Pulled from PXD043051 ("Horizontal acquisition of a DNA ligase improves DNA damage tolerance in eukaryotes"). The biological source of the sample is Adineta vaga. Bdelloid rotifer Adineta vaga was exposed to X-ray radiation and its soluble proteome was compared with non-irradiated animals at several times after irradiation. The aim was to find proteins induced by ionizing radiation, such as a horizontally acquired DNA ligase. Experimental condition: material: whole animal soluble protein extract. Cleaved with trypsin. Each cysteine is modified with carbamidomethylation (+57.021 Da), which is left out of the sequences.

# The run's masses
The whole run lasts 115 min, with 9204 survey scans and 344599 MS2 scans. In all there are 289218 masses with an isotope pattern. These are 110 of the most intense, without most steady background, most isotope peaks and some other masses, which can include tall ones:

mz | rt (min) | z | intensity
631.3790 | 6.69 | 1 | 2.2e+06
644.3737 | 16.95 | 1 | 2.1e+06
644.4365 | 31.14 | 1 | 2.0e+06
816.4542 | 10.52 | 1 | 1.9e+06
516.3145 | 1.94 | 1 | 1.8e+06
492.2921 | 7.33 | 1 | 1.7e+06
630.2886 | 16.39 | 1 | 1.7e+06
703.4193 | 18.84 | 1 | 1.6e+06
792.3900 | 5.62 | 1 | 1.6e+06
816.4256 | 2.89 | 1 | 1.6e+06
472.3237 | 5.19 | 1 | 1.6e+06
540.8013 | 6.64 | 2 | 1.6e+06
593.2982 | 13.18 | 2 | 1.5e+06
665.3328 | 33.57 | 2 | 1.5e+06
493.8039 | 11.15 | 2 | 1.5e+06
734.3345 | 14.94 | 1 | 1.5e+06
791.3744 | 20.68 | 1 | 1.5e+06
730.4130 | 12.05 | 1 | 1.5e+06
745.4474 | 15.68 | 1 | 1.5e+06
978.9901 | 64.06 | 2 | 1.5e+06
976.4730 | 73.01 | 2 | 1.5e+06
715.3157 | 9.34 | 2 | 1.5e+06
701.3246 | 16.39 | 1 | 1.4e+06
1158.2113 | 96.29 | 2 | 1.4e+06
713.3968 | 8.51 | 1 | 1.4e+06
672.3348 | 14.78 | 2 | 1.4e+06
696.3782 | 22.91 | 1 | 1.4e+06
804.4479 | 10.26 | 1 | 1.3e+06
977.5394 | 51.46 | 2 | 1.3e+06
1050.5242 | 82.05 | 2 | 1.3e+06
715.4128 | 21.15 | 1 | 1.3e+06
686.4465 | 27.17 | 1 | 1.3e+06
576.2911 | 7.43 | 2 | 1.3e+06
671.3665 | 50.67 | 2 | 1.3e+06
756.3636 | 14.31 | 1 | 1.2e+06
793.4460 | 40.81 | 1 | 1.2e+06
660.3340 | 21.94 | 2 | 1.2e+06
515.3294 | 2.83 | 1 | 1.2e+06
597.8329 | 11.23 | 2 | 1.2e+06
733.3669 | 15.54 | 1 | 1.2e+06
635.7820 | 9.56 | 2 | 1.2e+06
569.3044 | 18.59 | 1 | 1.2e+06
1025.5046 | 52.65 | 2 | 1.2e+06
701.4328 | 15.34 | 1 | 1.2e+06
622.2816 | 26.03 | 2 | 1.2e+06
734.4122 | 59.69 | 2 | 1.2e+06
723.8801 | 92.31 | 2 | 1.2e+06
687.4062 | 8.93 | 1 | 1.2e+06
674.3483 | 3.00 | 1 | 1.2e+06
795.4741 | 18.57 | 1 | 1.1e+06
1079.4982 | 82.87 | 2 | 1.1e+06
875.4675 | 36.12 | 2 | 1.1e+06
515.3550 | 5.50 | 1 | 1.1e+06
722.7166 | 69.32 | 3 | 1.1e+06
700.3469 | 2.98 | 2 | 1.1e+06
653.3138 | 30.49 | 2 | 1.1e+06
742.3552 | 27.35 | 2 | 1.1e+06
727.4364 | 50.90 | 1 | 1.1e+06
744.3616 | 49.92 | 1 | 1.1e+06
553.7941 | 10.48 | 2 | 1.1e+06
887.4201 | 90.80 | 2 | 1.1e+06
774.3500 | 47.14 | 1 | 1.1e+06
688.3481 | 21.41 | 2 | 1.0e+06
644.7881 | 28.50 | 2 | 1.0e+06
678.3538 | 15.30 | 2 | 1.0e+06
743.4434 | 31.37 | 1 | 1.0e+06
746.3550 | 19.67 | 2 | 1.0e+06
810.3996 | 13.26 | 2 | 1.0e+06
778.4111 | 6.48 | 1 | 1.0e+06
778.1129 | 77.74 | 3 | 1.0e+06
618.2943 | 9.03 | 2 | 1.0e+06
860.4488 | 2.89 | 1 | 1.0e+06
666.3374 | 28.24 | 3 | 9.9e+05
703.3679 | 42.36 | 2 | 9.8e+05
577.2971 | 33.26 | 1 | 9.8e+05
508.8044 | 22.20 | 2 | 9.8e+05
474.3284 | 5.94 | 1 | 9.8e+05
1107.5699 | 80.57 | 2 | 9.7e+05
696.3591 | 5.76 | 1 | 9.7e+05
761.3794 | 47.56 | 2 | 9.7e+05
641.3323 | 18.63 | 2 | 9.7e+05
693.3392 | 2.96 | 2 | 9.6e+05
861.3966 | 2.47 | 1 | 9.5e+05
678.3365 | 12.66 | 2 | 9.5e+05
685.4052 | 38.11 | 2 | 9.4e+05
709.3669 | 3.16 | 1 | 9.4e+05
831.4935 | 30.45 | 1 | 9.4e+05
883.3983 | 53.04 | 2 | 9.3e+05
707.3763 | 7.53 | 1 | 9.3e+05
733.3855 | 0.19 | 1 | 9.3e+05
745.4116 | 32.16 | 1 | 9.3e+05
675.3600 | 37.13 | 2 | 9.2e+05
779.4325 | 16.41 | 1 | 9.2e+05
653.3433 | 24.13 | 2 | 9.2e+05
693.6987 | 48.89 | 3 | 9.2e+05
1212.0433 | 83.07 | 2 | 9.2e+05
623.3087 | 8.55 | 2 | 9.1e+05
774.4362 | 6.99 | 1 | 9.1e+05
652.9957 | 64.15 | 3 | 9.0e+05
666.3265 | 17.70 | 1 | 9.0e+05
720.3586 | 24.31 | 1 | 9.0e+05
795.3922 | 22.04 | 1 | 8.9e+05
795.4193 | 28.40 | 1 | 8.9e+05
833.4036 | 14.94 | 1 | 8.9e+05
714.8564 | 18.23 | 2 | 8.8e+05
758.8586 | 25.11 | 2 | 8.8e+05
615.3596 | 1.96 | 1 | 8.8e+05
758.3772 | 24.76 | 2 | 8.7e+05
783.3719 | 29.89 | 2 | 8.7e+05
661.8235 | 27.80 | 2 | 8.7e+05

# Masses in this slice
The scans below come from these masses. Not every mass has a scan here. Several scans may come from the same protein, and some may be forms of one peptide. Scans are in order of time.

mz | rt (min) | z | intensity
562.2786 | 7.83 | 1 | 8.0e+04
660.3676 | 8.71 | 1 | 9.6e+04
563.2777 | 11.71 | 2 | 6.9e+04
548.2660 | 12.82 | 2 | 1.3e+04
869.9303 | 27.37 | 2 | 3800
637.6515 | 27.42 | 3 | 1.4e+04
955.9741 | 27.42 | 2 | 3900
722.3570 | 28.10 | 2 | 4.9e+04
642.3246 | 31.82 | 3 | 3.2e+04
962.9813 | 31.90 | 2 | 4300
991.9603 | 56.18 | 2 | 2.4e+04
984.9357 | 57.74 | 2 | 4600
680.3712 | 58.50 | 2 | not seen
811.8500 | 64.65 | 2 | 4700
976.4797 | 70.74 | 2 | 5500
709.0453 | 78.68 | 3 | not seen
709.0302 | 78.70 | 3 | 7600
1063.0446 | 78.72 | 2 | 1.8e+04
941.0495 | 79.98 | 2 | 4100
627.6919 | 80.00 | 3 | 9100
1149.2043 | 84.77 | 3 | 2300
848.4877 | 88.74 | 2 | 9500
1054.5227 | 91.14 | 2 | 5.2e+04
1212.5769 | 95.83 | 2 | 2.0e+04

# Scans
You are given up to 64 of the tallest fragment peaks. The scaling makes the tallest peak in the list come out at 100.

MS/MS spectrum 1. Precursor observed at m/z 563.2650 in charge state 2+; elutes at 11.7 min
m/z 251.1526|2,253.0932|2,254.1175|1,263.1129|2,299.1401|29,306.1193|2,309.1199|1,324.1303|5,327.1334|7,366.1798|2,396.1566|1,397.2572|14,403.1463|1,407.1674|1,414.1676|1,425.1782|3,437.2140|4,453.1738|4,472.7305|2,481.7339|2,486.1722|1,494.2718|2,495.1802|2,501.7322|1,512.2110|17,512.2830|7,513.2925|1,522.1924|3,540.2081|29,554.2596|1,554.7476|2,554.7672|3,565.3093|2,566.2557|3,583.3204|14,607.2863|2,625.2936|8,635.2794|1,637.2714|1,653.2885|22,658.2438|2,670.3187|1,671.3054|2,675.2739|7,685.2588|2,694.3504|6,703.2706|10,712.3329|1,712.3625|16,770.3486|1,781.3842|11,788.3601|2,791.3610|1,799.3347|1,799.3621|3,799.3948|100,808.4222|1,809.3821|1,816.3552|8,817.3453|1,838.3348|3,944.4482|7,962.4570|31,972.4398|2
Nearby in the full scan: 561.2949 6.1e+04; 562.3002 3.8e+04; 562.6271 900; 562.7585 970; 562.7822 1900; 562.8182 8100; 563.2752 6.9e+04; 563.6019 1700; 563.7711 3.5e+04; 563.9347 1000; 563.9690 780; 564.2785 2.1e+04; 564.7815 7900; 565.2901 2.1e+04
Peak labels:
* 251.1526 = internal HI
* 253.0932 = internal DH
* 299.1401 = a2+
* 309.1199 = b2-H2O+
* 324.1303 = internal ADH
* 327.1334 = b2+
* 366.1798 = internal DHI
* 396.1566 = b3-H2O+
* 397.2572 = y3+
* 403.1463 = internal SEAD
* 414.1676 = b3+
* 437.2140 = internal ADHI
* 453.1738 = internal EADH
* 472.7305 = y8-H2O++
* 481.7339 = y8++
* 494.2718 = y4-H2O+
* 512.2830 = y4+
* 554.2596 = prec-H2O++
* 554.7476 = prec-NH3++
* 565.3093 = y5-H2O+
* 583.3204 = y5+
* 694.3504 = y6-H2O+
* 712.3625 = y6+
* 781.3842 = y7-H2O+
* 799.3948 = y7+
* 944.4482 = y8-H2O+
* 962.4570 = y8+
Top hit: YYSEADHIK - 0.99
Source protein: Inosine-5'-monophosphate dehydrogenase (BJG266_LOCUS2781, A0A813XFW5, Adineta steineri)

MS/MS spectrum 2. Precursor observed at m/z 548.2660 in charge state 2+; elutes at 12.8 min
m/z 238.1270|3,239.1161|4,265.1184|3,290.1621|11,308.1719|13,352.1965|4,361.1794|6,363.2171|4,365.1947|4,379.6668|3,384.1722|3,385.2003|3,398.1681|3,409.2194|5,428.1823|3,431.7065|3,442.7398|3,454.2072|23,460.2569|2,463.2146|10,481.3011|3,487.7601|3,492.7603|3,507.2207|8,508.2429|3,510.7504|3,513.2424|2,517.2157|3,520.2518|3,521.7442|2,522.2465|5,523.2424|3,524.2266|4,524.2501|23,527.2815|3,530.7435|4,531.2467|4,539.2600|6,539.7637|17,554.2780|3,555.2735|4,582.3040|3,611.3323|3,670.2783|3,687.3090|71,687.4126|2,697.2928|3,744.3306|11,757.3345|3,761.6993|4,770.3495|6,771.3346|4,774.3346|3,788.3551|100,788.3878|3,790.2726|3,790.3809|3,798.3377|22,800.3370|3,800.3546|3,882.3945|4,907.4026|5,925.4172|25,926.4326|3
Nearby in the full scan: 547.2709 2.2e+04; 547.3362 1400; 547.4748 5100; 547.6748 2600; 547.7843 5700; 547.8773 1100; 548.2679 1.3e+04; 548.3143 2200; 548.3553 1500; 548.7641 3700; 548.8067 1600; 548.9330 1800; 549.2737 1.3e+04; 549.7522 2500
Peak labels:
* 239.1161 = internal HT
* 265.1184 = internal TY
* 290.1621 = b3-H2O+
* 308.1719 = b3+
* 352.1965 = internal IHT
* 361.1794 = y3+
* 398.1681 = internal YYA
* 409.2194 = b4+
* 428.1823 = internal TYY
* 454.2072 = y7-H2O++
* 463.2146 = y7++
* 507.2207 = y4-NH3+
* 510.7504 = y8-H2O++
* 524.2501 = y4+
* 539.2600 = prec-H2O++
* 554.2780 = b5-H2O+
* 670.2783 = y5-NH3+
* 687.3090 = y5+
* 770.3495 = y6-H2O+
* 771.3346 = y6-NH3+
* 788.3551 = y6+
* 907.4026 = y7-H2O+
* 925.4172 = y7+
Top hit: GIHTYYADR - 0.99
Source protein: beta-N-acetylhexosaminidase (JYZ213_LOCUS39467, A0A815N2J7, Adineta steineri)

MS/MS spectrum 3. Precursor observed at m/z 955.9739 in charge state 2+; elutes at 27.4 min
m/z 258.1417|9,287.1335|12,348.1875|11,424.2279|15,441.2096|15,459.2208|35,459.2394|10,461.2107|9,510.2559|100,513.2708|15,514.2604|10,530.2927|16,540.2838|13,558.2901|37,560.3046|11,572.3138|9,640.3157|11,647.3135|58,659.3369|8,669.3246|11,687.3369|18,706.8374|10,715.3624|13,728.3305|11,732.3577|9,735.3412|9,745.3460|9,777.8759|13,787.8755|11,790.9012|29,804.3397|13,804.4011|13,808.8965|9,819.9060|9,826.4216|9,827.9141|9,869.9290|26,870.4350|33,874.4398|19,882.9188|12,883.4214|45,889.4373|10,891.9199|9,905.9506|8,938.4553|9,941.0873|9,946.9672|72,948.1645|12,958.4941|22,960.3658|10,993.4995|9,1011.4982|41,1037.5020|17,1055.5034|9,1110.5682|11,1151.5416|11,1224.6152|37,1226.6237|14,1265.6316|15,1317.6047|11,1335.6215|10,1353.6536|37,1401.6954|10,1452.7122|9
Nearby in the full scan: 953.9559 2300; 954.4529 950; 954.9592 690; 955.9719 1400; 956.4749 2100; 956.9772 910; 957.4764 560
Peak labels:
* 258.1417 = y2-H2O+
* 287.1335 = internal SAQ
* 441.2096 = b5-H2O+
* 459.2208 = b5+
* 510.2559 = y4+
* 530.2927 = a6+
* 540.2838 = b6-H2O+
* 558.2901 = b6+
* 647.3135 = y5+
* 659.3369 = a7+
* 669.3246 = b7-H2O+
* 687.3369 = b7+
* 790.9012 = y14++
* 826.4216 = y15++
* 869.9290 = y16++
* 870.4350 = y16++ isotope
* 874.4398 = y7+
* 882.9188 = b17++
* 883.4214 = b10-NH3+
* 946.9672 = prec-H2O++
* 993.4995 = y8-H2O+
* 1011.4982 = y8+
* 1037.5020 = b11+
* 1110.5682 = y9+
* 1151.5416 = b12+
* 1224.6152 = y11+
* 1353.6536 = y12+
* 1401.6954 = b14+
* 1452.7122 = y13+
Top hit: TASAQVEGGVHNLHSFEK - 0.99
Source protein: Inosine-5'-monophosphate dehydrogenase (BJG266_LOCUS2781, A0A813XFW5, Adineta steineri)

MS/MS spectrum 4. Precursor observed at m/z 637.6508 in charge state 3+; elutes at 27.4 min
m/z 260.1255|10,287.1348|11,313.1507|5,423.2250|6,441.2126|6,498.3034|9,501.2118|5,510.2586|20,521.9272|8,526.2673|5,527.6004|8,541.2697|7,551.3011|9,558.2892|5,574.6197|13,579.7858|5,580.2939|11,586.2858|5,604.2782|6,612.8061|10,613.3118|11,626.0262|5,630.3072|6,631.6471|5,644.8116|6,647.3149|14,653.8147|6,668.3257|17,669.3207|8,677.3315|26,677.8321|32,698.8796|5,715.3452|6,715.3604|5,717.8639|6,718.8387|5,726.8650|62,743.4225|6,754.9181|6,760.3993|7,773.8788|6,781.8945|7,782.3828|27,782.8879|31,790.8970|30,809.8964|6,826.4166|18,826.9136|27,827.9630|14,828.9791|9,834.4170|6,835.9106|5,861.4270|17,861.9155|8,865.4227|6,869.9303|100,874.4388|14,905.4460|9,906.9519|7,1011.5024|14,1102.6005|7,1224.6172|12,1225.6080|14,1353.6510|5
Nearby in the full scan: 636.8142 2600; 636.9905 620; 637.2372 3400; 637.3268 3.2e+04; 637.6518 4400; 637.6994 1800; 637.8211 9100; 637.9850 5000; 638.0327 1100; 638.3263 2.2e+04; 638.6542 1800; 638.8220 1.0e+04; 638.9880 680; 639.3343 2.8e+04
The same neutral mass as scan 3, in a different charge state and at about the same time. Recurring here: that scan's y5+, y7+, y8+, y11+, y12+, y14++, y15++ and y16++.
Peak labels:
* 260.1255 = b3+
* 287.1348 = internal SAQ
* 313.1507 = b4-H2O+
* 423.2250 = y3+
* 441.2126 = b5-H2O+
* 501.2118 = internal HSFE
* 510.2586 = y4+
* 541.2697 = b6-NH3+
* 558.2892 = b6+
* 612.8061 = y11++
* 613.3118 = y11++ isotope
* 631.6471 = prec-H2O+++
* 647.3149 = y5+
* 668.3257 = y12-H2O++
* 669.3207 = b7-H2O+
* 677.3315 = y12++
* 677.8321 = y12++ isotope
* 717.8639 = y13-H2O++
* 726.8650 = y13++
* 760.3993 = y6+
* 781.8945 = y14-H2O++
* 782.3828 = y14-NH3++
* 782.8879 = y14-NH3++ isotope
* 790.8970 = y14++
* 826.4166 = y15++
* 826.9136 = y15++ isotope
* 861.4270 = y16-NH3++
* 869.9303 = y16++
* 874.4388 = y7+
* 905.4460 = y17++
* 1011.5024 = y8+
* 1224.6172 = y11+
* 1353.6510 = y12+
Top hit: TASAQVEGGVHNLHSFEK - 0.99
Source protein: Inosine-5'-monophosphate dehydrogenase (BJG266_LOCUS2781, A0A813XFW5, Adineta steineri)

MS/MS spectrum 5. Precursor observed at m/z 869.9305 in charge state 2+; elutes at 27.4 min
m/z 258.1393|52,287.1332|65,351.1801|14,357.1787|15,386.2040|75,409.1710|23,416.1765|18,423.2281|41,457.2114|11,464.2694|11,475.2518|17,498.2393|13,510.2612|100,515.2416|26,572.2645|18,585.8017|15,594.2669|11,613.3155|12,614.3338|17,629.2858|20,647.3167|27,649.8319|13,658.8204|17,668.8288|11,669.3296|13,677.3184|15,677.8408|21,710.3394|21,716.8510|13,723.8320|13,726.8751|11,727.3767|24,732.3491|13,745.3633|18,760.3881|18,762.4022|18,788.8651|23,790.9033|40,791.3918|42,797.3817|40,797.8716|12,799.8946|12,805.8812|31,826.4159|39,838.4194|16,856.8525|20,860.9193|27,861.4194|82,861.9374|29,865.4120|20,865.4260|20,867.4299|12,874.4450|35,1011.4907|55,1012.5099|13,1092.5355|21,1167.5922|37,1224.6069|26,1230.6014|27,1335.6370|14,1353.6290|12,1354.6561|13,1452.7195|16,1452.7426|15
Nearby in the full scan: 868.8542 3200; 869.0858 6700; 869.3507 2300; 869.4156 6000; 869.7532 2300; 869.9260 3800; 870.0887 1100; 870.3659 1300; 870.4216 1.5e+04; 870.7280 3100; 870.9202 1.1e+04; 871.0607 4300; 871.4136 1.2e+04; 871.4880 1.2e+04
Relative to scan 4, this peptide measures about 172.08 Da lighter. Shared peaks include scan 4's y7+, y8+, y11+, y12+, y12++, y13++, y14++ and y15++. Moved by the same mass: that scan's b6+ to 386.2040 (b4+ here).
Peak labels:
* 287.1332 = b3+
* 386.2040 = b4+
* 423.2281 = y3+
* 510.2612 = y4+
* 515.2416 = b5+
* 572.2645 = b6+
* 629.2858 = b7+
* 647.3167 = y5+
* 658.8204 = b13++
* 668.8288 = y12-NH3++
* 669.3296 = y12-NH3++ isotope
* 677.3184 = y12++
* 710.3394 = b8-H2O+
* 723.8320 = b14-NH3++
* 726.8751 = y13++
* 732.3491 = b14++
* 760.3881 = y6+
* 790.9033 = y14++
* 826.4159 = y15++
* 860.9193 = prec-H2O++
* 861.4194 = prec-NH3++
* 865.4120 = b9+
* 874.4450 = y7+
* 1011.4907 = y8+
* 1092.5355 = b11+
* 1167.5922 = y10+
* 1224.6069 = y11+
* 1335.6370 = y12-H2O+
* 1353.6290 = y12+
* 1452.7195 = y13+
Top hit: SAQVEGGVHNLHSFEK - 0.99
Source protein: Inosine-5'-monophosphate dehydrogenase (BJG266_LOCUS2781, A0A813XFW5, Adineta steineri)

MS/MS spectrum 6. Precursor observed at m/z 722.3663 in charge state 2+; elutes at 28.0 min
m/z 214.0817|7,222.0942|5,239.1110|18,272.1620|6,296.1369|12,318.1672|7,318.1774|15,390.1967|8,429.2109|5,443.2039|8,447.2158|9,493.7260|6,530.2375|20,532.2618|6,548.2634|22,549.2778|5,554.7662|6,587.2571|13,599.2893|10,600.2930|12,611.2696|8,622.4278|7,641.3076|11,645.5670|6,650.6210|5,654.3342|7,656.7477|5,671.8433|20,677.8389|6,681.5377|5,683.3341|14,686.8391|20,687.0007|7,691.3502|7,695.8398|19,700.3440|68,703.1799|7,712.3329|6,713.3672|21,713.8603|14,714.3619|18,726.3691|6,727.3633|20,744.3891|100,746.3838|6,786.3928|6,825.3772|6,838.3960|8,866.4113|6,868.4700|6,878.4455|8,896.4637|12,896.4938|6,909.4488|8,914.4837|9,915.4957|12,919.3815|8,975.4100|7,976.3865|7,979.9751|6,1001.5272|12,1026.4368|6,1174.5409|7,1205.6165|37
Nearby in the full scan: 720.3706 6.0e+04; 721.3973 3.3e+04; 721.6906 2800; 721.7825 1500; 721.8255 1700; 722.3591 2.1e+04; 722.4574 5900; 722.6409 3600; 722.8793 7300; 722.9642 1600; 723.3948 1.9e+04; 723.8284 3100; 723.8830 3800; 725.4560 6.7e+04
Peak labels:
* 239.1110 = b2+
* 296.1369 = b3+
* 318.1774 = y3+
* 390.1967 = b8-H2O++
* 429.2109 = y4-H2O+
* 443.2039 = b4+
* 447.2158 = y4+
* 530.2375 = b5+
* 548.2634 = y5+
* 554.7662 = b11-H2O++
* 587.2571 = b6+
* 671.8433 = y13++
* 700.3440 = b7+
* 713.3672 = prec-H2O++
* 713.8603 = prec-NH3++
* 714.3619 = prec-NH3++ isotope
* 726.3691 = y7-H2O+
* 727.3633 = y7-NH3+
* 744.3891 = y7+
* 868.4700 = a9+
* 878.4455 = b9-H2O+
* 896.4637 = b9+
* 896.4938 = y9-H2O+
* 914.4837 = y9+
* 1001.5272 = y10+
* 1205.6165 = y12+
Top hit: THGFSGIPVTENGK - 0.99
Source protein: a variant or close relative of Inosine-5'-monophosphate dehydrogenase (BJG266_LOCUS2781, A0A813XFW5, Adineta steineri)

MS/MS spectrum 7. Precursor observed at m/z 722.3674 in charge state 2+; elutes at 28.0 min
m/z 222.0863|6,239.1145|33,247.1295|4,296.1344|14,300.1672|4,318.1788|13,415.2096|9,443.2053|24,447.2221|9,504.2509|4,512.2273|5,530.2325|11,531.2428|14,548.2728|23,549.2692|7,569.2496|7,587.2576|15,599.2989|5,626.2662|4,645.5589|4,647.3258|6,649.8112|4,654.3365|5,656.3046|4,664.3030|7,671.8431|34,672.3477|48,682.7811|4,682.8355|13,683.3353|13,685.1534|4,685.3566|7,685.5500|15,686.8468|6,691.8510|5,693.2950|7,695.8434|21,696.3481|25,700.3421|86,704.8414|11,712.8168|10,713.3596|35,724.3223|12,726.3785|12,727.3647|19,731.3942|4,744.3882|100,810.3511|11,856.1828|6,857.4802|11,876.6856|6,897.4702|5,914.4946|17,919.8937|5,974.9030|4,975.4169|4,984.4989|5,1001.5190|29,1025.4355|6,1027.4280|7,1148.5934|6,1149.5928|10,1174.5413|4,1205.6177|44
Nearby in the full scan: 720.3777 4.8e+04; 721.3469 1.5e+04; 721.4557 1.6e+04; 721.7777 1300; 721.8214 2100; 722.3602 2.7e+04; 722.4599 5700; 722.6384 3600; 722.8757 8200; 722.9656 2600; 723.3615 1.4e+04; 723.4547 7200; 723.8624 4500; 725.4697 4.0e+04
Same precursor as scan 6 and at about the same time. Recurring here: that scan's y3+, y4+, y5+, y7+, y9+, y10+, y12+ and y13++.
Peak labels:
* 239.1145 = b2+
* 296.1344 = b3+
* 300.1672 = y3-H2O+
* 318.1788 = y3+
* 415.2096 = a4+
* 443.2053 = b4+
* 447.2221 = y4+
* 512.2273 = b5-H2O+
* 530.2325 = b5+
* 531.2428 = y5-NH3+
* 548.2728 = y5+
* 569.2496 = b6-H2O+
* 587.2576 = b6+
* 647.3258 = y6+
* 671.8431 = y13++
* 672.3477 = a7+
* 700.3421 = b7+
* 713.3596 = prec-H2O++
* 726.3785 = y7-H2O+
* 727.3647 = y7-NH3+
* 744.3882 = y7+
* 857.4802 = y8+
* 897.4702 = y9-NH3+
* 914.4946 = y9+
* 984.4989 = y10-NH3+
* 1001.5190 = y10+
* 1148.5934 = y11+
* 1205.6177 = y12+
Top hit: THGFSGIPVTENGK - 0.99
Source protein: a variant or close relative of Inosine-5'-monophosphate dehydrogenase (BJG266_LOCUS2781, A0A813XFW5, Adineta steineri)

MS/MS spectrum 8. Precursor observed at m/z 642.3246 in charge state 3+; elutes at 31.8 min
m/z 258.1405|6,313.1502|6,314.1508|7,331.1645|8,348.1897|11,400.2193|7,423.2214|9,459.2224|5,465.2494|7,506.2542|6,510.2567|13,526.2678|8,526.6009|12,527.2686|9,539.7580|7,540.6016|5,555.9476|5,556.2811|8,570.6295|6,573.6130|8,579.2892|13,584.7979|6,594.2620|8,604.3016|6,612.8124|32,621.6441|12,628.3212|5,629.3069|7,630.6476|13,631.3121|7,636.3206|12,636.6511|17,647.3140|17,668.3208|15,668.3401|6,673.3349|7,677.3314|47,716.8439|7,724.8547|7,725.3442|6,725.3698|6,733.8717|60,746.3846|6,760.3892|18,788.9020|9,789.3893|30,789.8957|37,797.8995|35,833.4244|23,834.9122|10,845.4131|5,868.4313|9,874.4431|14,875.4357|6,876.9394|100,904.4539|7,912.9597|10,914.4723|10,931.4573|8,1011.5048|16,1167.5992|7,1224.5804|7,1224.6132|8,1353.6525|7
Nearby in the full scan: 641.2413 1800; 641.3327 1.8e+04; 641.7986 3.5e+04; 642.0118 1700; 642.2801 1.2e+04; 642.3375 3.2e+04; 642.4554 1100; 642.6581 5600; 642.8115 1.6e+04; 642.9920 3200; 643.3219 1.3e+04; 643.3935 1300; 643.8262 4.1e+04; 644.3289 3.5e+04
Peak labels: no ion series assigned
Top hit: no reliable match

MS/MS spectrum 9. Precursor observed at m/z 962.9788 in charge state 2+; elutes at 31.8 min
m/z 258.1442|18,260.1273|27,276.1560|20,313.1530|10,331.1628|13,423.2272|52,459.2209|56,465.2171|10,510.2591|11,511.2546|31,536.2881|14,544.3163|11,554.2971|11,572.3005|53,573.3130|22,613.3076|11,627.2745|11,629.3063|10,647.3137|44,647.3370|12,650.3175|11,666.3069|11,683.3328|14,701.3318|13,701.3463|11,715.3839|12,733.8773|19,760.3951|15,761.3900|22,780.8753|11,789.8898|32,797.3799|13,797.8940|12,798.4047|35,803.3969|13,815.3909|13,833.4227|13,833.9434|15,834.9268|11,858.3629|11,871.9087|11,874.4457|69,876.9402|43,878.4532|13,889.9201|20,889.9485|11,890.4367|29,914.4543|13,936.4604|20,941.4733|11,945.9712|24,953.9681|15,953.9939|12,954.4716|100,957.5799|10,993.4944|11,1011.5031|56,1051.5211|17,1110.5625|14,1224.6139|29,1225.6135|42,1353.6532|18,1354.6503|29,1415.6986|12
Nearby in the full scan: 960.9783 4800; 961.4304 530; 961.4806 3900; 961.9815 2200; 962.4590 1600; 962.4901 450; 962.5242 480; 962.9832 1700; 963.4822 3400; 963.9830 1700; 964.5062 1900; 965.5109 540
Peak labels: no ion series assigned
Top hit: no reliable match

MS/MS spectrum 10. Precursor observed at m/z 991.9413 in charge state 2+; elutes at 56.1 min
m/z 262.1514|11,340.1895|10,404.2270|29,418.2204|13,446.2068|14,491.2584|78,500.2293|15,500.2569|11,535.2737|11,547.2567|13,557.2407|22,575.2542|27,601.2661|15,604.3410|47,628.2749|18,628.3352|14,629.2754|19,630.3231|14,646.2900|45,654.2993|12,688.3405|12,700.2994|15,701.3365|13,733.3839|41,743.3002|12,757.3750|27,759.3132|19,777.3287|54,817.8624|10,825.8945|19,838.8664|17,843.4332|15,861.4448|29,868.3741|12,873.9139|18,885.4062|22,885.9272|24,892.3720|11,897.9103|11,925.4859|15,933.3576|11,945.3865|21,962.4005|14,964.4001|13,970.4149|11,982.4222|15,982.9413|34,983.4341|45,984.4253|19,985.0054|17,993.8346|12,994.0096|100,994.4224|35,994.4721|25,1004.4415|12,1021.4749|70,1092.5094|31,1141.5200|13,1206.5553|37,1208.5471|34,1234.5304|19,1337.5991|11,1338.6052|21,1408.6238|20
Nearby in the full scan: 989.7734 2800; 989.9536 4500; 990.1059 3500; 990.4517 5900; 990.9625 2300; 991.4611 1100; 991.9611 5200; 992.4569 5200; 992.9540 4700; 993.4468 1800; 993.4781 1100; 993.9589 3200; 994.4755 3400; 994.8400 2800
Peak labels:
* 262.1514 = y2+
* 404.2270 = y4+
* 446.2068 = b5+
* 491.2584 = y5+
* 547.2567 = a6+
* 557.2407 = b6-H2O+
* 575.2542 = b6+
* 604.3410 = y6+
* 628.2749 = b7-H2O+
* 646.2900 = b7+
* 733.3839 = y7+
* 759.3132 = b8-H2O+
* 777.3287 = b8+
* 825.8945 = y15++
* 843.4332 = y8-H2O+
* 861.4448 = y8+
* 897.9103 = y17++
* 945.3865 = b10-NH3+
* 962.4005 = b10+
* 982.9413 = prec-H2O++
* 983.4341 = prec-NH3++
* 1004.4415 = y9-NH3+
* 1021.4749 = y9+
* 1092.5094 = y10+
* 1206.5553 = y11+
* 1337.5991 = y12+
* 1408.6238 = y13+
Top hit: GMGSLEAMNACQELSAASR - 0.99
Source protein: a variant or close relative of Inosine-5'-monophosphate dehydrogenase (BJG266_LOCUS2781, A0A813XFW5, Adineta steineri)

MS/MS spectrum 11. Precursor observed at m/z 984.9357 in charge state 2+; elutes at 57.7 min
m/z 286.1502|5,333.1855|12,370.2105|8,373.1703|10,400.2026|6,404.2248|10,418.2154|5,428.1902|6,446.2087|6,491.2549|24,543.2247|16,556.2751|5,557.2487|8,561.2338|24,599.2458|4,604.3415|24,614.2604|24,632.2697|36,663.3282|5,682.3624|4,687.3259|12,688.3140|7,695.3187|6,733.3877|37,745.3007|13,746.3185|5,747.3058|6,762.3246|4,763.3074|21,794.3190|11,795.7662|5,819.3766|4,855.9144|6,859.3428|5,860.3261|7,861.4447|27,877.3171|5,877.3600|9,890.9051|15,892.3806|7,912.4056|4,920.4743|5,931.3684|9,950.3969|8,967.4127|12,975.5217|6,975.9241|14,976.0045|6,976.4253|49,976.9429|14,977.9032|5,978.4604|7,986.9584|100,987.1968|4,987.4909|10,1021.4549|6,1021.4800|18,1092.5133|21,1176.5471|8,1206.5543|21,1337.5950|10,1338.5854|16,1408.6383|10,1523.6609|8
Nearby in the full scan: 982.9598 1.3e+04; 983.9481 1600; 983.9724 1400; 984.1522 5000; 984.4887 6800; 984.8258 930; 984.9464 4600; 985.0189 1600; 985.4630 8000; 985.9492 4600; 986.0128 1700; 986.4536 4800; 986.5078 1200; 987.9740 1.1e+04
Peak labels:
* 333.1855 = y3+
* 373.1703 = internal GSLD
* 404.2248 = y4+
* 418.2154 = a5+
* 428.1902 = b5-H2O+
* 446.2087 = b5+
* 491.2549 = y5+
* 543.2247 = b6-H2O+
* 561.2338 = b6+
* 604.3415 = y6+
* 614.2604 = b7-H2O+
* 632.2697 = b7+
* 733.3877 = y7+
* 745.3007 = b8-H2O+
* 762.3246 = y14++
* 763.3074 = b8+
* 859.3428 = b9-H2O+
* 860.3261 = b9-NH3+
* 861.4447 = y8+
* 877.3600 = b9+
* 890.9051 = y17++
* 931.3684 = b10-NH3+
* 975.9241 = prec-H2O++
* 976.4253 = prec-NH3++
* 1021.4800 = y9+
* 1092.5133 = y10+
* 1206.5543 = y11+
* 1337.5950 = y12+
* 1408.6383 = y13+
* 1523.6609 = y14+
Top hit: GMGSLDAMNACQELSAASR - 0.99
Source protein: a variant or close relative of Inosine-5'-monophosphate dehydrogenase (BJG266_LOCUS2781, A0A813XFW5, Adineta steineri)

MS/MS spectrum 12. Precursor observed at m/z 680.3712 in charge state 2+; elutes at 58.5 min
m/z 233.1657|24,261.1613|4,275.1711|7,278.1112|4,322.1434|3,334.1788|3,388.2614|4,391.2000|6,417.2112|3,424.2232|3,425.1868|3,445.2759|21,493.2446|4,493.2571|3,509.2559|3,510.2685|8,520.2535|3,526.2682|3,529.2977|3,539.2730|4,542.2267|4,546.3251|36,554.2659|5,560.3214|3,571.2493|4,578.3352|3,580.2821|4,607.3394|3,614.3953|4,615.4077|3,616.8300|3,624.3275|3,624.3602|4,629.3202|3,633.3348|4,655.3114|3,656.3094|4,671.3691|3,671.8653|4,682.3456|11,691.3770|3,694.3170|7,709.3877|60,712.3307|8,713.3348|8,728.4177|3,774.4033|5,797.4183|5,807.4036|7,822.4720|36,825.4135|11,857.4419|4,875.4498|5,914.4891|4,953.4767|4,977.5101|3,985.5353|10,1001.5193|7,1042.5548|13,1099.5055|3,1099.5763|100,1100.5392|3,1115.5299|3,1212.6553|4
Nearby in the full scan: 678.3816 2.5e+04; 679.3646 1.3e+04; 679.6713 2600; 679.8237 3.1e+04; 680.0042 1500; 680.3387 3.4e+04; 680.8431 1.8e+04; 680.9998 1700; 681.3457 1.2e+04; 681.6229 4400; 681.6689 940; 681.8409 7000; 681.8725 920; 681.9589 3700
Peak labels:
* 233.1657 = a2+
* 261.1613 = b2+
* 275.1711 = y2+
* 278.1112 = internal GGY
* 334.1788 = internal GYL
* 391.2000 = internal IGGY
* 445.2759 = y4+
* 520.2535 = b5-H2O+
* 529.2977 = y5-NH3+
* 546.3251 = y5+
* 633.3348 = b6-H2O+
* 671.3691 = prec-H2O++
* 671.8653 = prec-H2O++ isotope
* 691.3770 = y6-H2O+
* 709.3877 = y6+
* 822.4720 = y7+
* 985.5353 = y8+
* 1042.5548 = y9+
* 1099.5763 = y10+
* 1212.6553 = y11+
Top hit: FIGGYLYTGIQK - 0.65 or FLGGYLYTGIQK - 0.30
Source protein: Inosine-5'-monophosphate dehydrogenase (BJG266_LOCUS2781, A0A813XFW5, Adineta steineri)

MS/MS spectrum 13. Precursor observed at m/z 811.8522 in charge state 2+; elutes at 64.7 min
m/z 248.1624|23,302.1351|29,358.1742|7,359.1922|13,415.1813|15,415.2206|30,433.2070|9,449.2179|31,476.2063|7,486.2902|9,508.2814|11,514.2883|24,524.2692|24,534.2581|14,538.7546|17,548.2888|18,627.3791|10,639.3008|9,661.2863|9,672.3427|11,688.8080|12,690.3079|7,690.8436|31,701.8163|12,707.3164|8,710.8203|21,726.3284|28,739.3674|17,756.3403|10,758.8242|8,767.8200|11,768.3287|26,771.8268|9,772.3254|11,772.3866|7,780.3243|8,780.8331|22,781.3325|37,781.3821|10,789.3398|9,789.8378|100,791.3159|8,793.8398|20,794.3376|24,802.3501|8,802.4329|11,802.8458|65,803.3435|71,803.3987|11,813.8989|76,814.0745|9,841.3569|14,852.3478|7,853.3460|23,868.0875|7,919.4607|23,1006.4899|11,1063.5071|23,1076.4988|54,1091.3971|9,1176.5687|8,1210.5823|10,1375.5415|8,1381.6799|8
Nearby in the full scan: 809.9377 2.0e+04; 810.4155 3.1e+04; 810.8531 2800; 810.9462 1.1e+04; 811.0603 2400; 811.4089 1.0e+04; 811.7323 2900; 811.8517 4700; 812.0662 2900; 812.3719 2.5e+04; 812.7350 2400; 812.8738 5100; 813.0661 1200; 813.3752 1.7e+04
Peak labels: no ion series assigned
Top hit: unknown

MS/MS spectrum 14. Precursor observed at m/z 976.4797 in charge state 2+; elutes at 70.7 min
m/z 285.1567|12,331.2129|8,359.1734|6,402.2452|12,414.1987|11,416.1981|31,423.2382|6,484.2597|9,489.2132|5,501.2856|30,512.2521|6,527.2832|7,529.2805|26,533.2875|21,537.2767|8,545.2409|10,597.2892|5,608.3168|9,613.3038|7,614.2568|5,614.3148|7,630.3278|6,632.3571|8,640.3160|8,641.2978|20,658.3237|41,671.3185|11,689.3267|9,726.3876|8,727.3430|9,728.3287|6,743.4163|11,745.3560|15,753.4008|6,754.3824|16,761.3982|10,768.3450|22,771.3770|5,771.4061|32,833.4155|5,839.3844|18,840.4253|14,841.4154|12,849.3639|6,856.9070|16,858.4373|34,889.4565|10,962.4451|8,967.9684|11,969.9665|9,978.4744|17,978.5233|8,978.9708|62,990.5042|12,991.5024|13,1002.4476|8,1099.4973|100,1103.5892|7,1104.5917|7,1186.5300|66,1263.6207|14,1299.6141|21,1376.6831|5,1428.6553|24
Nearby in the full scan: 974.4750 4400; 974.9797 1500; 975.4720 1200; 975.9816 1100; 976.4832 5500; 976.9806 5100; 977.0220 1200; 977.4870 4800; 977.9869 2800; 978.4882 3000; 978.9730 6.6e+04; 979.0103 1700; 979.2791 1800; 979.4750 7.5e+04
Peak labels:
* 331.2129 = y3+
* 402.2452 = y4+
* 489.2132 = b6+
* 533.2875 = y5+
* 632.3571 = y6+
* 671.3185 = b8-H2O+
* 689.3267 = b8+
* 761.3982 = y7+
* 849.3639 = b9+
* 889.4565 = y8+
* 962.4451 = b10+
* 967.9684 = prec-NH3++
* 990.5042 = y9+
* 991.5024 = y9+ isotope
* 1103.5892 = y10+
* 1104.5917 = y10+ isotope
* 1263.6207 = y11+
Top hit: VGMGSGSICITQEVMAVGR - 0.99
Source protein: Inosine-5'-monophosphate dehydrogenase (BJG266_LOCUS2781, A0A813XFW5, Adineta steineri)

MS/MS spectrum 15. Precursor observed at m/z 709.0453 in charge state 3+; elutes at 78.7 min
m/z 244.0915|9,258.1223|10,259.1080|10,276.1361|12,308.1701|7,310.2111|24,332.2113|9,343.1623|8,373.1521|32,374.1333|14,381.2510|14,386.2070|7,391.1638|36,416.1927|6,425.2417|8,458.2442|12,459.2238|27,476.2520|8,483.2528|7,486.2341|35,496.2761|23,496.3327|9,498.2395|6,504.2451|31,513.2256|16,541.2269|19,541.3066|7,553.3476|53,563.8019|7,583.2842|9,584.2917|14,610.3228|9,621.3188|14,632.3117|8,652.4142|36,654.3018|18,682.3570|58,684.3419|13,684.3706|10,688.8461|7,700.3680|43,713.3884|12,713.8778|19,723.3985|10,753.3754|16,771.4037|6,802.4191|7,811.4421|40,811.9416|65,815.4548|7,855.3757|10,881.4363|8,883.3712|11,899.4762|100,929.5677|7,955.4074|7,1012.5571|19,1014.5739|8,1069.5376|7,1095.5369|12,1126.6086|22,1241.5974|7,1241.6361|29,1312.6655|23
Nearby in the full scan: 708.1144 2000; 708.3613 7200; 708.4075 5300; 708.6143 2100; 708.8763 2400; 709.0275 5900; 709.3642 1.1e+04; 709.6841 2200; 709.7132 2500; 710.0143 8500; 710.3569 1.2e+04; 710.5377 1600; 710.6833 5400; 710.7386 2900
Peak labels:
* 244.0915 = internal ADG
* 258.1223 = b2-H2O+
* 259.1080 = b2-NH3+
* 276.1361 = b2+
* 308.1701 = internal GHI
* 310.2111 = internal IPV
* 343.1623 = internal DGGI
* 373.1521 = b3-H2O+
* 374.1333 = b3-NH3+
* 381.2510 = internal PVIA
* 391.1638 = b3+
* 425.2417 = internal DIPV
* 476.2520 = a4+
* 486.2341 = b4-H2O+
* 496.2761 = internal PVIAD
* 496.3327 = y4+
* 504.2451 = b4+
* 553.3476 = y5+
* 563.8019 = y11++
* 583.2842 = b5-H2O+
* 621.3188 = y12++
* 652.4142 = y6+
* 682.3570 = b6-H2O+
* 700.3680 = b6+
* 713.3884 = y14++
* 811.4421 = y16++
* 811.9416 = y16++ isotope
* 899.4762 = y8+
* 1012.5571 = y9+
* 1095.5369 = b11-H2O+
* 1126.6086 = y11+
* 1241.6361 = y12+
* 1312.6655 = y13+
Top hit: QFDIPVIADGGISCVGHIVK - 0.99
Source protein: a variant or close relative of Inosine-5'-monophosphate dehydrogenase (BJG266_LOCUS2781, A0A813XFW5, Adineta steineri)

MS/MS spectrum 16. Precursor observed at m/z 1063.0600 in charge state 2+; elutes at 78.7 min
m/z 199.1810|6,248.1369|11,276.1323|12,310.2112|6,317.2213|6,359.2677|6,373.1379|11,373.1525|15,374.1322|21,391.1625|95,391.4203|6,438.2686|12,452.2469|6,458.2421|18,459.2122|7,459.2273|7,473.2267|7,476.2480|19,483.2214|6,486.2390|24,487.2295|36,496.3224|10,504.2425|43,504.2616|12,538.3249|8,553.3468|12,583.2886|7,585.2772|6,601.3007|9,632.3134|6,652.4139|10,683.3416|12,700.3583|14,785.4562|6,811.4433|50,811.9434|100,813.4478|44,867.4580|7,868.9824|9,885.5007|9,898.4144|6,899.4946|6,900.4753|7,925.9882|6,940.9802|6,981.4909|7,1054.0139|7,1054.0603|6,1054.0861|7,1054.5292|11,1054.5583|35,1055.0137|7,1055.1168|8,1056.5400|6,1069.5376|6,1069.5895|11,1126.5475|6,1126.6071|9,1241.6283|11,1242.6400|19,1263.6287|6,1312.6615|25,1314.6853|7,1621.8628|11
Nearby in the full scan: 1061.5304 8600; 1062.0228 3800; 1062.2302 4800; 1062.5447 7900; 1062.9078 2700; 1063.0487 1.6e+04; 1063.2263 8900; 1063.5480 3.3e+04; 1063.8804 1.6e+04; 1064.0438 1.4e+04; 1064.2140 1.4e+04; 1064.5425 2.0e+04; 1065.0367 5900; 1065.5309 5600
Same neutral mass as scan 15, in a different charge state and at about the same time. Recurring here: scan 15's y4+, y5+, y6+, y8+, y11+, y12+, y13+ and y16++.
Peak labels:
* 248.1369 = a2+
* 276.1323 = b2+
* 310.2112 = internal IPV
* 359.2677 = y3+
* 373.1525 = b3-H2O+
* 374.1322 = b3-NH3+
* 391.1625 = b3+
* 476.2480 = a4+
* 486.2390 = b4-H2O+
* 496.3224 = y4+
* 504.2425 = b4+
* 553.3468 = y5+
* 583.2886 = b5-H2O+
* 601.3007 = b5+
* 652.4139 = y6+
* 683.3416 = b6-NH3+
* 700.3583 = b6+
* 785.4562 = a7+
* 811.4433 = y16++
* 813.4478 = b7+
* 867.4580 = b8-NH3+
* 899.4946 = y8+
* 981.4909 = b9-H2O+
* 1054.0603 = prec-H2O++
* 1054.5583 = prec-NH3++
* 1056.5400 = b10+
* 1069.5895 = y10+
* 1126.6071 = y11+
* 1241.6283 = y12+
* 1312.6615 = y13+
* 1621.8628 = y16+
Top hit: QFDIPVIADGGISCVGHIVK - 0.99
Source protein: a variant or close relative of Inosine-5'-monophosphate dehydrogenase (BJG266_LOCUS2781, A0A813XFW5, Adineta steineri)

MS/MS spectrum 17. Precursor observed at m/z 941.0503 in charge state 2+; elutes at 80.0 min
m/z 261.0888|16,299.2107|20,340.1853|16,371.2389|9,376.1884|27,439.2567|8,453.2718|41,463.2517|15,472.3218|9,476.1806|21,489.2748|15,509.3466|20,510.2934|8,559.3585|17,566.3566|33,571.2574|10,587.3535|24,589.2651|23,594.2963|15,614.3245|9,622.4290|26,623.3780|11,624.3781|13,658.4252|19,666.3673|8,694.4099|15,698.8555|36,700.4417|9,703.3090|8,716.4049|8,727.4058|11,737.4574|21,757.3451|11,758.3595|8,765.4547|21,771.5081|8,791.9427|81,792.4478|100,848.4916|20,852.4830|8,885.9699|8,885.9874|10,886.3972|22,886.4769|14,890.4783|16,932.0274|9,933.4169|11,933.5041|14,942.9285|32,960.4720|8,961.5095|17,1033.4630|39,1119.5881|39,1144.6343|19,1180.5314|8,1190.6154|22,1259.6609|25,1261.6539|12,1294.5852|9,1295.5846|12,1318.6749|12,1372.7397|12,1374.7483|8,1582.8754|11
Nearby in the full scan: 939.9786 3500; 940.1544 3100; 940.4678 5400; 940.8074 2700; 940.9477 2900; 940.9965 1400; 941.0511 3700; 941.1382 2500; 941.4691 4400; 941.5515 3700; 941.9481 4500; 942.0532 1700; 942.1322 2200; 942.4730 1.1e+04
Peak labels:
* 299.2107 = b3+
* 439.2567 = internal PILD
* 472.3218 = y4+
* 509.3466 = b5+
* 559.3585 = y5+
* 622.4290 = b6+
* 658.4252 = y6+
* 737.4574 = b7+
* 771.5081 = y7+
* 791.9427 = y15++
* 792.4478 = y15++ isotope
* 848.4916 = y16++
* 932.0274 = prec-H2O++
* 1144.6343 = y11+
* 1259.6609 = y12+
* 1372.7397 = y13+
* 1582.8754 = y15+
Top hit: GKLPILDSDGNLVSLIAR - 0.50 or GKLPIIDSDGNLVSLIAR - 0.50
Source protein: Inosine-5'-monophosphate dehydrogenase (BJG266_LOCUS2781, A0A813XFW5, Adineta steineri)

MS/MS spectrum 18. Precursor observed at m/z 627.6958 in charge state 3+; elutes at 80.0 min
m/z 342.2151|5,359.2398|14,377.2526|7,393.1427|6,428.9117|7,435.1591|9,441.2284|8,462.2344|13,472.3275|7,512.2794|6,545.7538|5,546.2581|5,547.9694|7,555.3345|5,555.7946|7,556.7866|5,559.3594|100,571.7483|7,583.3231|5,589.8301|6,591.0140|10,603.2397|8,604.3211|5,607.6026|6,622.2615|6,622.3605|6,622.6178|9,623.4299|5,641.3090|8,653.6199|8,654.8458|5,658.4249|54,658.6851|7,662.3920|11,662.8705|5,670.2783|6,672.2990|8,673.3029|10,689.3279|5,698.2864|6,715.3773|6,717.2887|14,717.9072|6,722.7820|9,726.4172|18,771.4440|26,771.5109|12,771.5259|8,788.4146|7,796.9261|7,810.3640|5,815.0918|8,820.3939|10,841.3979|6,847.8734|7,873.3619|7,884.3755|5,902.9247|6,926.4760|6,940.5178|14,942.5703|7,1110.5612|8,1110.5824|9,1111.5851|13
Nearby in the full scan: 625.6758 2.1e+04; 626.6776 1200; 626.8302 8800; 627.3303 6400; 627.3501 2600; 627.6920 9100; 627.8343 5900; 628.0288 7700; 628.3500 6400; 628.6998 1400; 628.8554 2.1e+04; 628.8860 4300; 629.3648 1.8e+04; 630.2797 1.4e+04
Peak labels:
* 342.2151 = y3-NH3+
* 359.2398 = y3+
* 377.2526 = y7-H2O++
* 472.3275 = y4+
* 555.7946 = b11++
* 559.3594 = y5+
* 658.4249 = y6+
* 771.5109 = y7+
* 942.5703 = y9+
* 1110.5824 = b11+
* 1111.5851 = b11+ isotope
Top hit: GKLPILDSDGNLVSLIAR - 0.45 or GKLPIIDSDGNLVSLIAR - 0.45
Source protein: Inosine-5'-monophosphate dehydrogenase (BJG266_LOCUS2781, A0A813XFW5, Adineta steineri)

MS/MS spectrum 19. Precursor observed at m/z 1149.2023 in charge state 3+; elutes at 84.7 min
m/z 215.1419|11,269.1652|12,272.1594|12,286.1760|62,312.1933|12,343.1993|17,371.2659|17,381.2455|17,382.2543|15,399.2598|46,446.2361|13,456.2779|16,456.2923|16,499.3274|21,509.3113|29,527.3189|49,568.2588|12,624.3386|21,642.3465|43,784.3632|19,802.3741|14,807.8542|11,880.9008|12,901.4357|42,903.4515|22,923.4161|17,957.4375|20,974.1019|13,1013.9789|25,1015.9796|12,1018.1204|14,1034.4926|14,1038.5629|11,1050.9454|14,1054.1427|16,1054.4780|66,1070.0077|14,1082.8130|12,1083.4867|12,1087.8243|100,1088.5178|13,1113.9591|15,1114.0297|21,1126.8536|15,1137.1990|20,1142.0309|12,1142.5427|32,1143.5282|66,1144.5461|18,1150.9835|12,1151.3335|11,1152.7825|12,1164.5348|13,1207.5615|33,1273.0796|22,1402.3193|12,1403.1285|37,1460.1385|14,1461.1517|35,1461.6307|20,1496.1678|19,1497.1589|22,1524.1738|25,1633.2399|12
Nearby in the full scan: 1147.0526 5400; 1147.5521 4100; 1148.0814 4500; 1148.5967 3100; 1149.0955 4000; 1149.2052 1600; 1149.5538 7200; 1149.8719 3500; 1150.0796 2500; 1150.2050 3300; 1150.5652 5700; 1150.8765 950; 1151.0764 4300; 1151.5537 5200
Peak labels:
* 272.1594 = internal TLG
* 286.1760 = b3+
* 343.1993 = internal TLGA
* 371.2659 = a4+
* 381.2455 = b4-H2O+
* 399.2598 = b4+
* 446.2361 = y4+
* 456.2779 = b5+
* 499.3274 = a6+
* 509.3113 = b6-H2O+
* 527.3189 = b6+
* 624.3386 = b7-H2O+
* 642.3465 = b7+
* 784.3632 = b8-H2O+
* 802.3741 = b8+
* 901.4357 = b9+
* 1054.1427 = y29+++
* 1070.0077 = y19++
* 1087.8243 = y30+++
* 1142.0309 = y21++
* 1143.5282 = prec-NH3+++
* 1207.5615 = y22++
* 1273.0796 = y23++
* 1460.1385 = y26++
* 1524.1738 = y28++
Top hit: ALTLGADCVMMGSLLAGTHEAPGEYYYQDGVR - 0.85
Source protein: a variant or close relative of Inosine-5'-monophosphate dehydrogenase (BJG266_LOCUS2781, A0A813XFW5, Adineta steineri)

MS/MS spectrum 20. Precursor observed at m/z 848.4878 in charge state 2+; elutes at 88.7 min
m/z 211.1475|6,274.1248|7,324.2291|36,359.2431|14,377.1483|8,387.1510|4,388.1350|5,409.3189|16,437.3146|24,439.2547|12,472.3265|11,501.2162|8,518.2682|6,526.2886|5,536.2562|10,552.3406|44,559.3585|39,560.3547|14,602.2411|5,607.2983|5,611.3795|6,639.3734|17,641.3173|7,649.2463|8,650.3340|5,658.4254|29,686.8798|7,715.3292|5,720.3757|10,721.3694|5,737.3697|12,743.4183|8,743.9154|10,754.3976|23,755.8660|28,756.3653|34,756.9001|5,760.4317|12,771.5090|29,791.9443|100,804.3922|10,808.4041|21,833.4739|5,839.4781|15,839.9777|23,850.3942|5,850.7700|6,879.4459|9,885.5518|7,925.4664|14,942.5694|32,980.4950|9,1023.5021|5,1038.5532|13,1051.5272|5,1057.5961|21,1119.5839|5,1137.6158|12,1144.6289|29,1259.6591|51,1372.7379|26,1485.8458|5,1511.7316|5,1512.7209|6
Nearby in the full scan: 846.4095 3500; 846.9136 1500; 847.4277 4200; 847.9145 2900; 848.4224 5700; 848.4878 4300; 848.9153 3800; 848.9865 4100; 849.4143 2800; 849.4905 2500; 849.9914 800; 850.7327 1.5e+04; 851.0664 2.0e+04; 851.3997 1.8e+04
Peak labels:
* 211.1475 = b2+
* 324.2291 = b3+
* 359.2431 = y3+
* 409.3189 = a4+
* 437.3146 = b4+
* 439.2547 = internal PILD
* 472.3265 = y4+
* 526.2886 = internal PILDS
* 552.3406 = b5+
* 559.3585 = y5+
* 611.3795 = a6+
* 639.3734 = b6+
* 641.3173 = internal PILDSD
* 658.4254 = y6+
* 686.8798 = y13++
* 743.4183 = y14++
* 743.9154 = y14++ isotope
* 754.3976 = b7+
* 771.5090 = y7+
* 791.9443 = y15++
* 839.4781 = prec-H2O++
* 839.9777 = prec-NH3++
* 885.5518 = y8+
* 925.4664 = b9+
* 942.5694 = y9+
* 1038.5532 = b10+
* 1057.5961 = y10+
* 1137.6158 = b11+
* 1144.6289 = y11+
* 1259.6591 = y12+
* 1372.7379 = y13+
* 1485.8458 = y14+
Top hit: LPILDSDGNLVSLIAR - 0.50 or LPIIDSDGNLVSLIAR - 0.50
Source protein: Inosine-5'-monophosphate dehydrogenase (BJG266_LOCUS2781, A0A813XFW5, Adineta steineri)

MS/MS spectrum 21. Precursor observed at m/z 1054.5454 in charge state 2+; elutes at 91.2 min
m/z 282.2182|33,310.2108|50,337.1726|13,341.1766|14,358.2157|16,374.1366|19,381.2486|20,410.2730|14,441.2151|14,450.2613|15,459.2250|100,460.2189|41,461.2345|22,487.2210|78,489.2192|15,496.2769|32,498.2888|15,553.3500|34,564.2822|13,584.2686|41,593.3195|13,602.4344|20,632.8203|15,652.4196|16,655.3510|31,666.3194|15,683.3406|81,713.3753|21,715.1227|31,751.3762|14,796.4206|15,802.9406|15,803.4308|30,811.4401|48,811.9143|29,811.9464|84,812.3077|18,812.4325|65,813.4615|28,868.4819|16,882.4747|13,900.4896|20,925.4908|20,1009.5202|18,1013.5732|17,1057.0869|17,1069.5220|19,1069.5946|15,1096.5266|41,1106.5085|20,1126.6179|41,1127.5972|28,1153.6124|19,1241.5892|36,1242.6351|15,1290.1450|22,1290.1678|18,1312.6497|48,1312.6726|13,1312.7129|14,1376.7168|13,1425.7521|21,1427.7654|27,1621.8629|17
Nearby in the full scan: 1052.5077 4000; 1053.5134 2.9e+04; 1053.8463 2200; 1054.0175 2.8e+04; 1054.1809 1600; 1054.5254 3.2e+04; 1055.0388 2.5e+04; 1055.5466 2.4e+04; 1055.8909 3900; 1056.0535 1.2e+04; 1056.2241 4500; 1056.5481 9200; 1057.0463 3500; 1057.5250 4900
Against scan 16, the neutral mass is about 17.03 Da lighter. The peaks in common include that scan's y5+, y6+, y10+, y11+, y13+, y16+ and y16++. Shifted by that mass: that scan's b3+ to 374.1366, b4+ to 487.2210, b5+ to 584.2686, b6+ to 683.3406, b7+ to 796.4206.
Peak labels:
* 310.2108 = internal IPV
* 374.1366 = b3+
* 381.2486 = internal PVIA
* 459.2250 = a4+
* 460.2189 = internal ISCV
* 487.2210 = b4+
* 496.2769 = internal PVIAD
* 553.3500 = y5+
* 584.2686 = b5+
* 652.4196 = y6+
* 666.3194 = b6-NH3+
* 683.3406 = b6+
* 713.3753 = y14++
* 796.4206 = b7+
* 802.9406 = y16-NH3++
* 811.4401 = y16++
* 811.9464 = y16++ isotope
* 812.4325 = y7+
* 925.4908 = y18++
* 1069.5946 = y10+
* 1096.5266 = b11+
* 1126.6179 = y11+
* 1312.6726 = y13+
* 1425.7521 = y14+
* 1621.8629 = y16+
Top hit: (-17.03)-QFDIPVIADGGISCVGHIVK - 0.99
Source protein: a variant or close relative of Inosine-5'-monophosphate dehydrogenase (BJG266_LOCUS2781, A0A813XFW5, Adineta steineri)

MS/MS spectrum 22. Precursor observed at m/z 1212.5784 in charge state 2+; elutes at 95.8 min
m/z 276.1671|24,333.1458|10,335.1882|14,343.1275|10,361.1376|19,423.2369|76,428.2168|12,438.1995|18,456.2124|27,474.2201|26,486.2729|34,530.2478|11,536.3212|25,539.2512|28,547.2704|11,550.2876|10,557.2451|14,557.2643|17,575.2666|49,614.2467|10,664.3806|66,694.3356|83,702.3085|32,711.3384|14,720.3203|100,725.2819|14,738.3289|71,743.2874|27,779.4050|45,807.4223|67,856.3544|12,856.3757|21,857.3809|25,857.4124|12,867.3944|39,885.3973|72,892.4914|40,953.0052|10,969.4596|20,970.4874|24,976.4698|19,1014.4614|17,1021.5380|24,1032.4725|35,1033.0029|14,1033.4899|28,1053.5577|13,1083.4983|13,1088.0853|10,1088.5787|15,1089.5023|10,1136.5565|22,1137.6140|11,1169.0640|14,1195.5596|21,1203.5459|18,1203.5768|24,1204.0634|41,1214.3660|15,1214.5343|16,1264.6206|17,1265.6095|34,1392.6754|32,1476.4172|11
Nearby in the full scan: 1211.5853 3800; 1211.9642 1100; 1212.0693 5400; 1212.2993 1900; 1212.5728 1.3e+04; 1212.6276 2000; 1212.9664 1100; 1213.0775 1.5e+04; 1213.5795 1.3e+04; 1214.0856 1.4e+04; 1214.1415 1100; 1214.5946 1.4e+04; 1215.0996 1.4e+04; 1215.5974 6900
Peak labels:
* 276.1671 = y2+
* 343.1275 = b4-H2O+
* 361.1376 = b4+
* 423.2369 = y3+
* 456.2124 = b5-H2O+
* 474.2201 = b5+
* 536.3212 = y4+
* 547.2704 = a6+
* 557.2643 = b6-H2O+
* 575.2666 = b6+
* 664.3806 = y5+
* 720.3203 = b7-H2O+
* 738.3289 = b7+
* 779.4050 = y6+
* 857.4124 = a8+
* 867.3944 = b8-H2O+
* 885.3973 = b8+
* 892.4914 = y7+
* 1014.4614 = b9-H2O+
* 1021.5380 = y8+
* 1032.4725 = b9+
* 1136.5565 = y9+
* 1169.0640 = y19++
* 1203.5768 = prec-H2O++
* 1204.0634 = prec-NH3++
* 1264.6206 = y10+
* 1392.6754 = y11+
Top hit: SDGTLTYFFQQDELDQLFTR - 0.99
Source protein: tRNA N(3)-methylcytidine methyltransferase (XAT740_LOCUS14555, A0A814IKH8, Adineta ricciae)

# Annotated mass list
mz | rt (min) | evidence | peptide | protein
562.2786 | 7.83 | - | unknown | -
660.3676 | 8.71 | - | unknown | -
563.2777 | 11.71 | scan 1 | YYSEADHIK | Inosine-5'-monophosphate dehydrogenase (A0A813XFW5)
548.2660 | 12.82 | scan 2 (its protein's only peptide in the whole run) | GIHTYYADR | beta-N-acetylhexosaminidase (A0A815N2J7) (rests on one peptide)
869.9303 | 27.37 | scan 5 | SAQVEGGVHNLHSFEK | Inosine-5'-monophosphate dehydrogenase (A0A813XFW5)
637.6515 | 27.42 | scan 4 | TASAQVEGGVHNLHSFEK | Inosine-5'-monophosphate dehydrogenase (A0A813XFW5)
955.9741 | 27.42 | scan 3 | TASAQVEGGVHNLHSFEK | Inosine-5'-monophosphate dehydrogenase (A0A813XFW5)
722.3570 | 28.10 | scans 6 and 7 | THGFSGIPVTENGK | a variant or close relative of Inosine-5'-monophosphate dehydrogenase (A0A813XFW5)
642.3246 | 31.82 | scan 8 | unknown | -
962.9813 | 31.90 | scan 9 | unknown | -
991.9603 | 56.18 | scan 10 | GMGSLEAMNACQELSAASR | a variant or close relative of Inosine-5'-monophosphate dehydrogenase (A0A813XFW5)
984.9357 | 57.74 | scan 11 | GMGSLDAMNACQELSAASR | a variant or close relative of Inosine-5'-monophosphate dehydrogenase (A0A813XFW5)
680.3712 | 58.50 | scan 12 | FIGGYLYTGIQK (I or L uncertain) | Inosine-5'-monophosphate dehydrogenase (A0A813XFW5)
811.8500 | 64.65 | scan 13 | unknown | -
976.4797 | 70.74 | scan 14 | VGMGSGSICITQEVMAVGR | Inosine-5'-monophosphate dehydrogenase (A0A813XFW5)
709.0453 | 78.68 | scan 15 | QFDIPVIADGGISCVGHIVK | a variant or close relative of Inosine-5'-monophosphate dehydrogenase (A0A813XFW5)
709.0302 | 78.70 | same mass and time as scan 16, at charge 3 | QFDIPVIADGGISCVGHIVK | a variant or close relative of Inosine-5'-monophosphate dehydrogenase (A0A813XFW5)
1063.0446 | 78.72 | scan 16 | QFDIPVIADGGISCVGHIVK | a variant or close relative of Inosine-5'-monophosphate dehydrogenase (A0A813XFW5)
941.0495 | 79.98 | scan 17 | GKLPILDSDGNLVSLIAR (I or L uncertain) | Inosine-5'-monophosphate dehydrogenase (A0A813XFW5)
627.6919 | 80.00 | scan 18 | GKLPILDSDGNLVSLIAR (I or L uncertain) | Inosine-5'-monophosphate dehydrogenase (A0A813XFW5)
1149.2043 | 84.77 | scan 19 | ALTLGADCVMMGSLLAGTHEAPGEYYYQDGVR | a variant or close relative of Inosine-5'-monophosphate dehydrogenase (A0A813XFW5)
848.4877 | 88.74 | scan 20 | LPILDSDGNLVSLIAR (I or L uncertain) | Inosine-5'-monophosphate dehydrogenase (A0A813XFW5)
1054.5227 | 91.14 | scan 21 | (-17.03)-QFDIPVIADGGISCVGHIVK | a variant or close relative of Inosine-5'-monophosphate dehydrogenase (A0A813XFW5)
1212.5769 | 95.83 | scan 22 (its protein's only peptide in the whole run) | SDGTLTYFFQQDELDQLFTR | tRNA N(3)-methylcytidine methyltransferase (A0A814IKH8) (rests on one peptide)

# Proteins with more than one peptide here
- Scans 1, 3, 4, 5, 6, 7, 10, 11, 12, 14, 15, 16, 17, 18, 19, 20 and 21: 12 peptides of Inosine-5'-monophosphate dehydrogenase (BJG266_LOCUS2781, A0A813XFW5, Adineta steineri) or of its close relatives.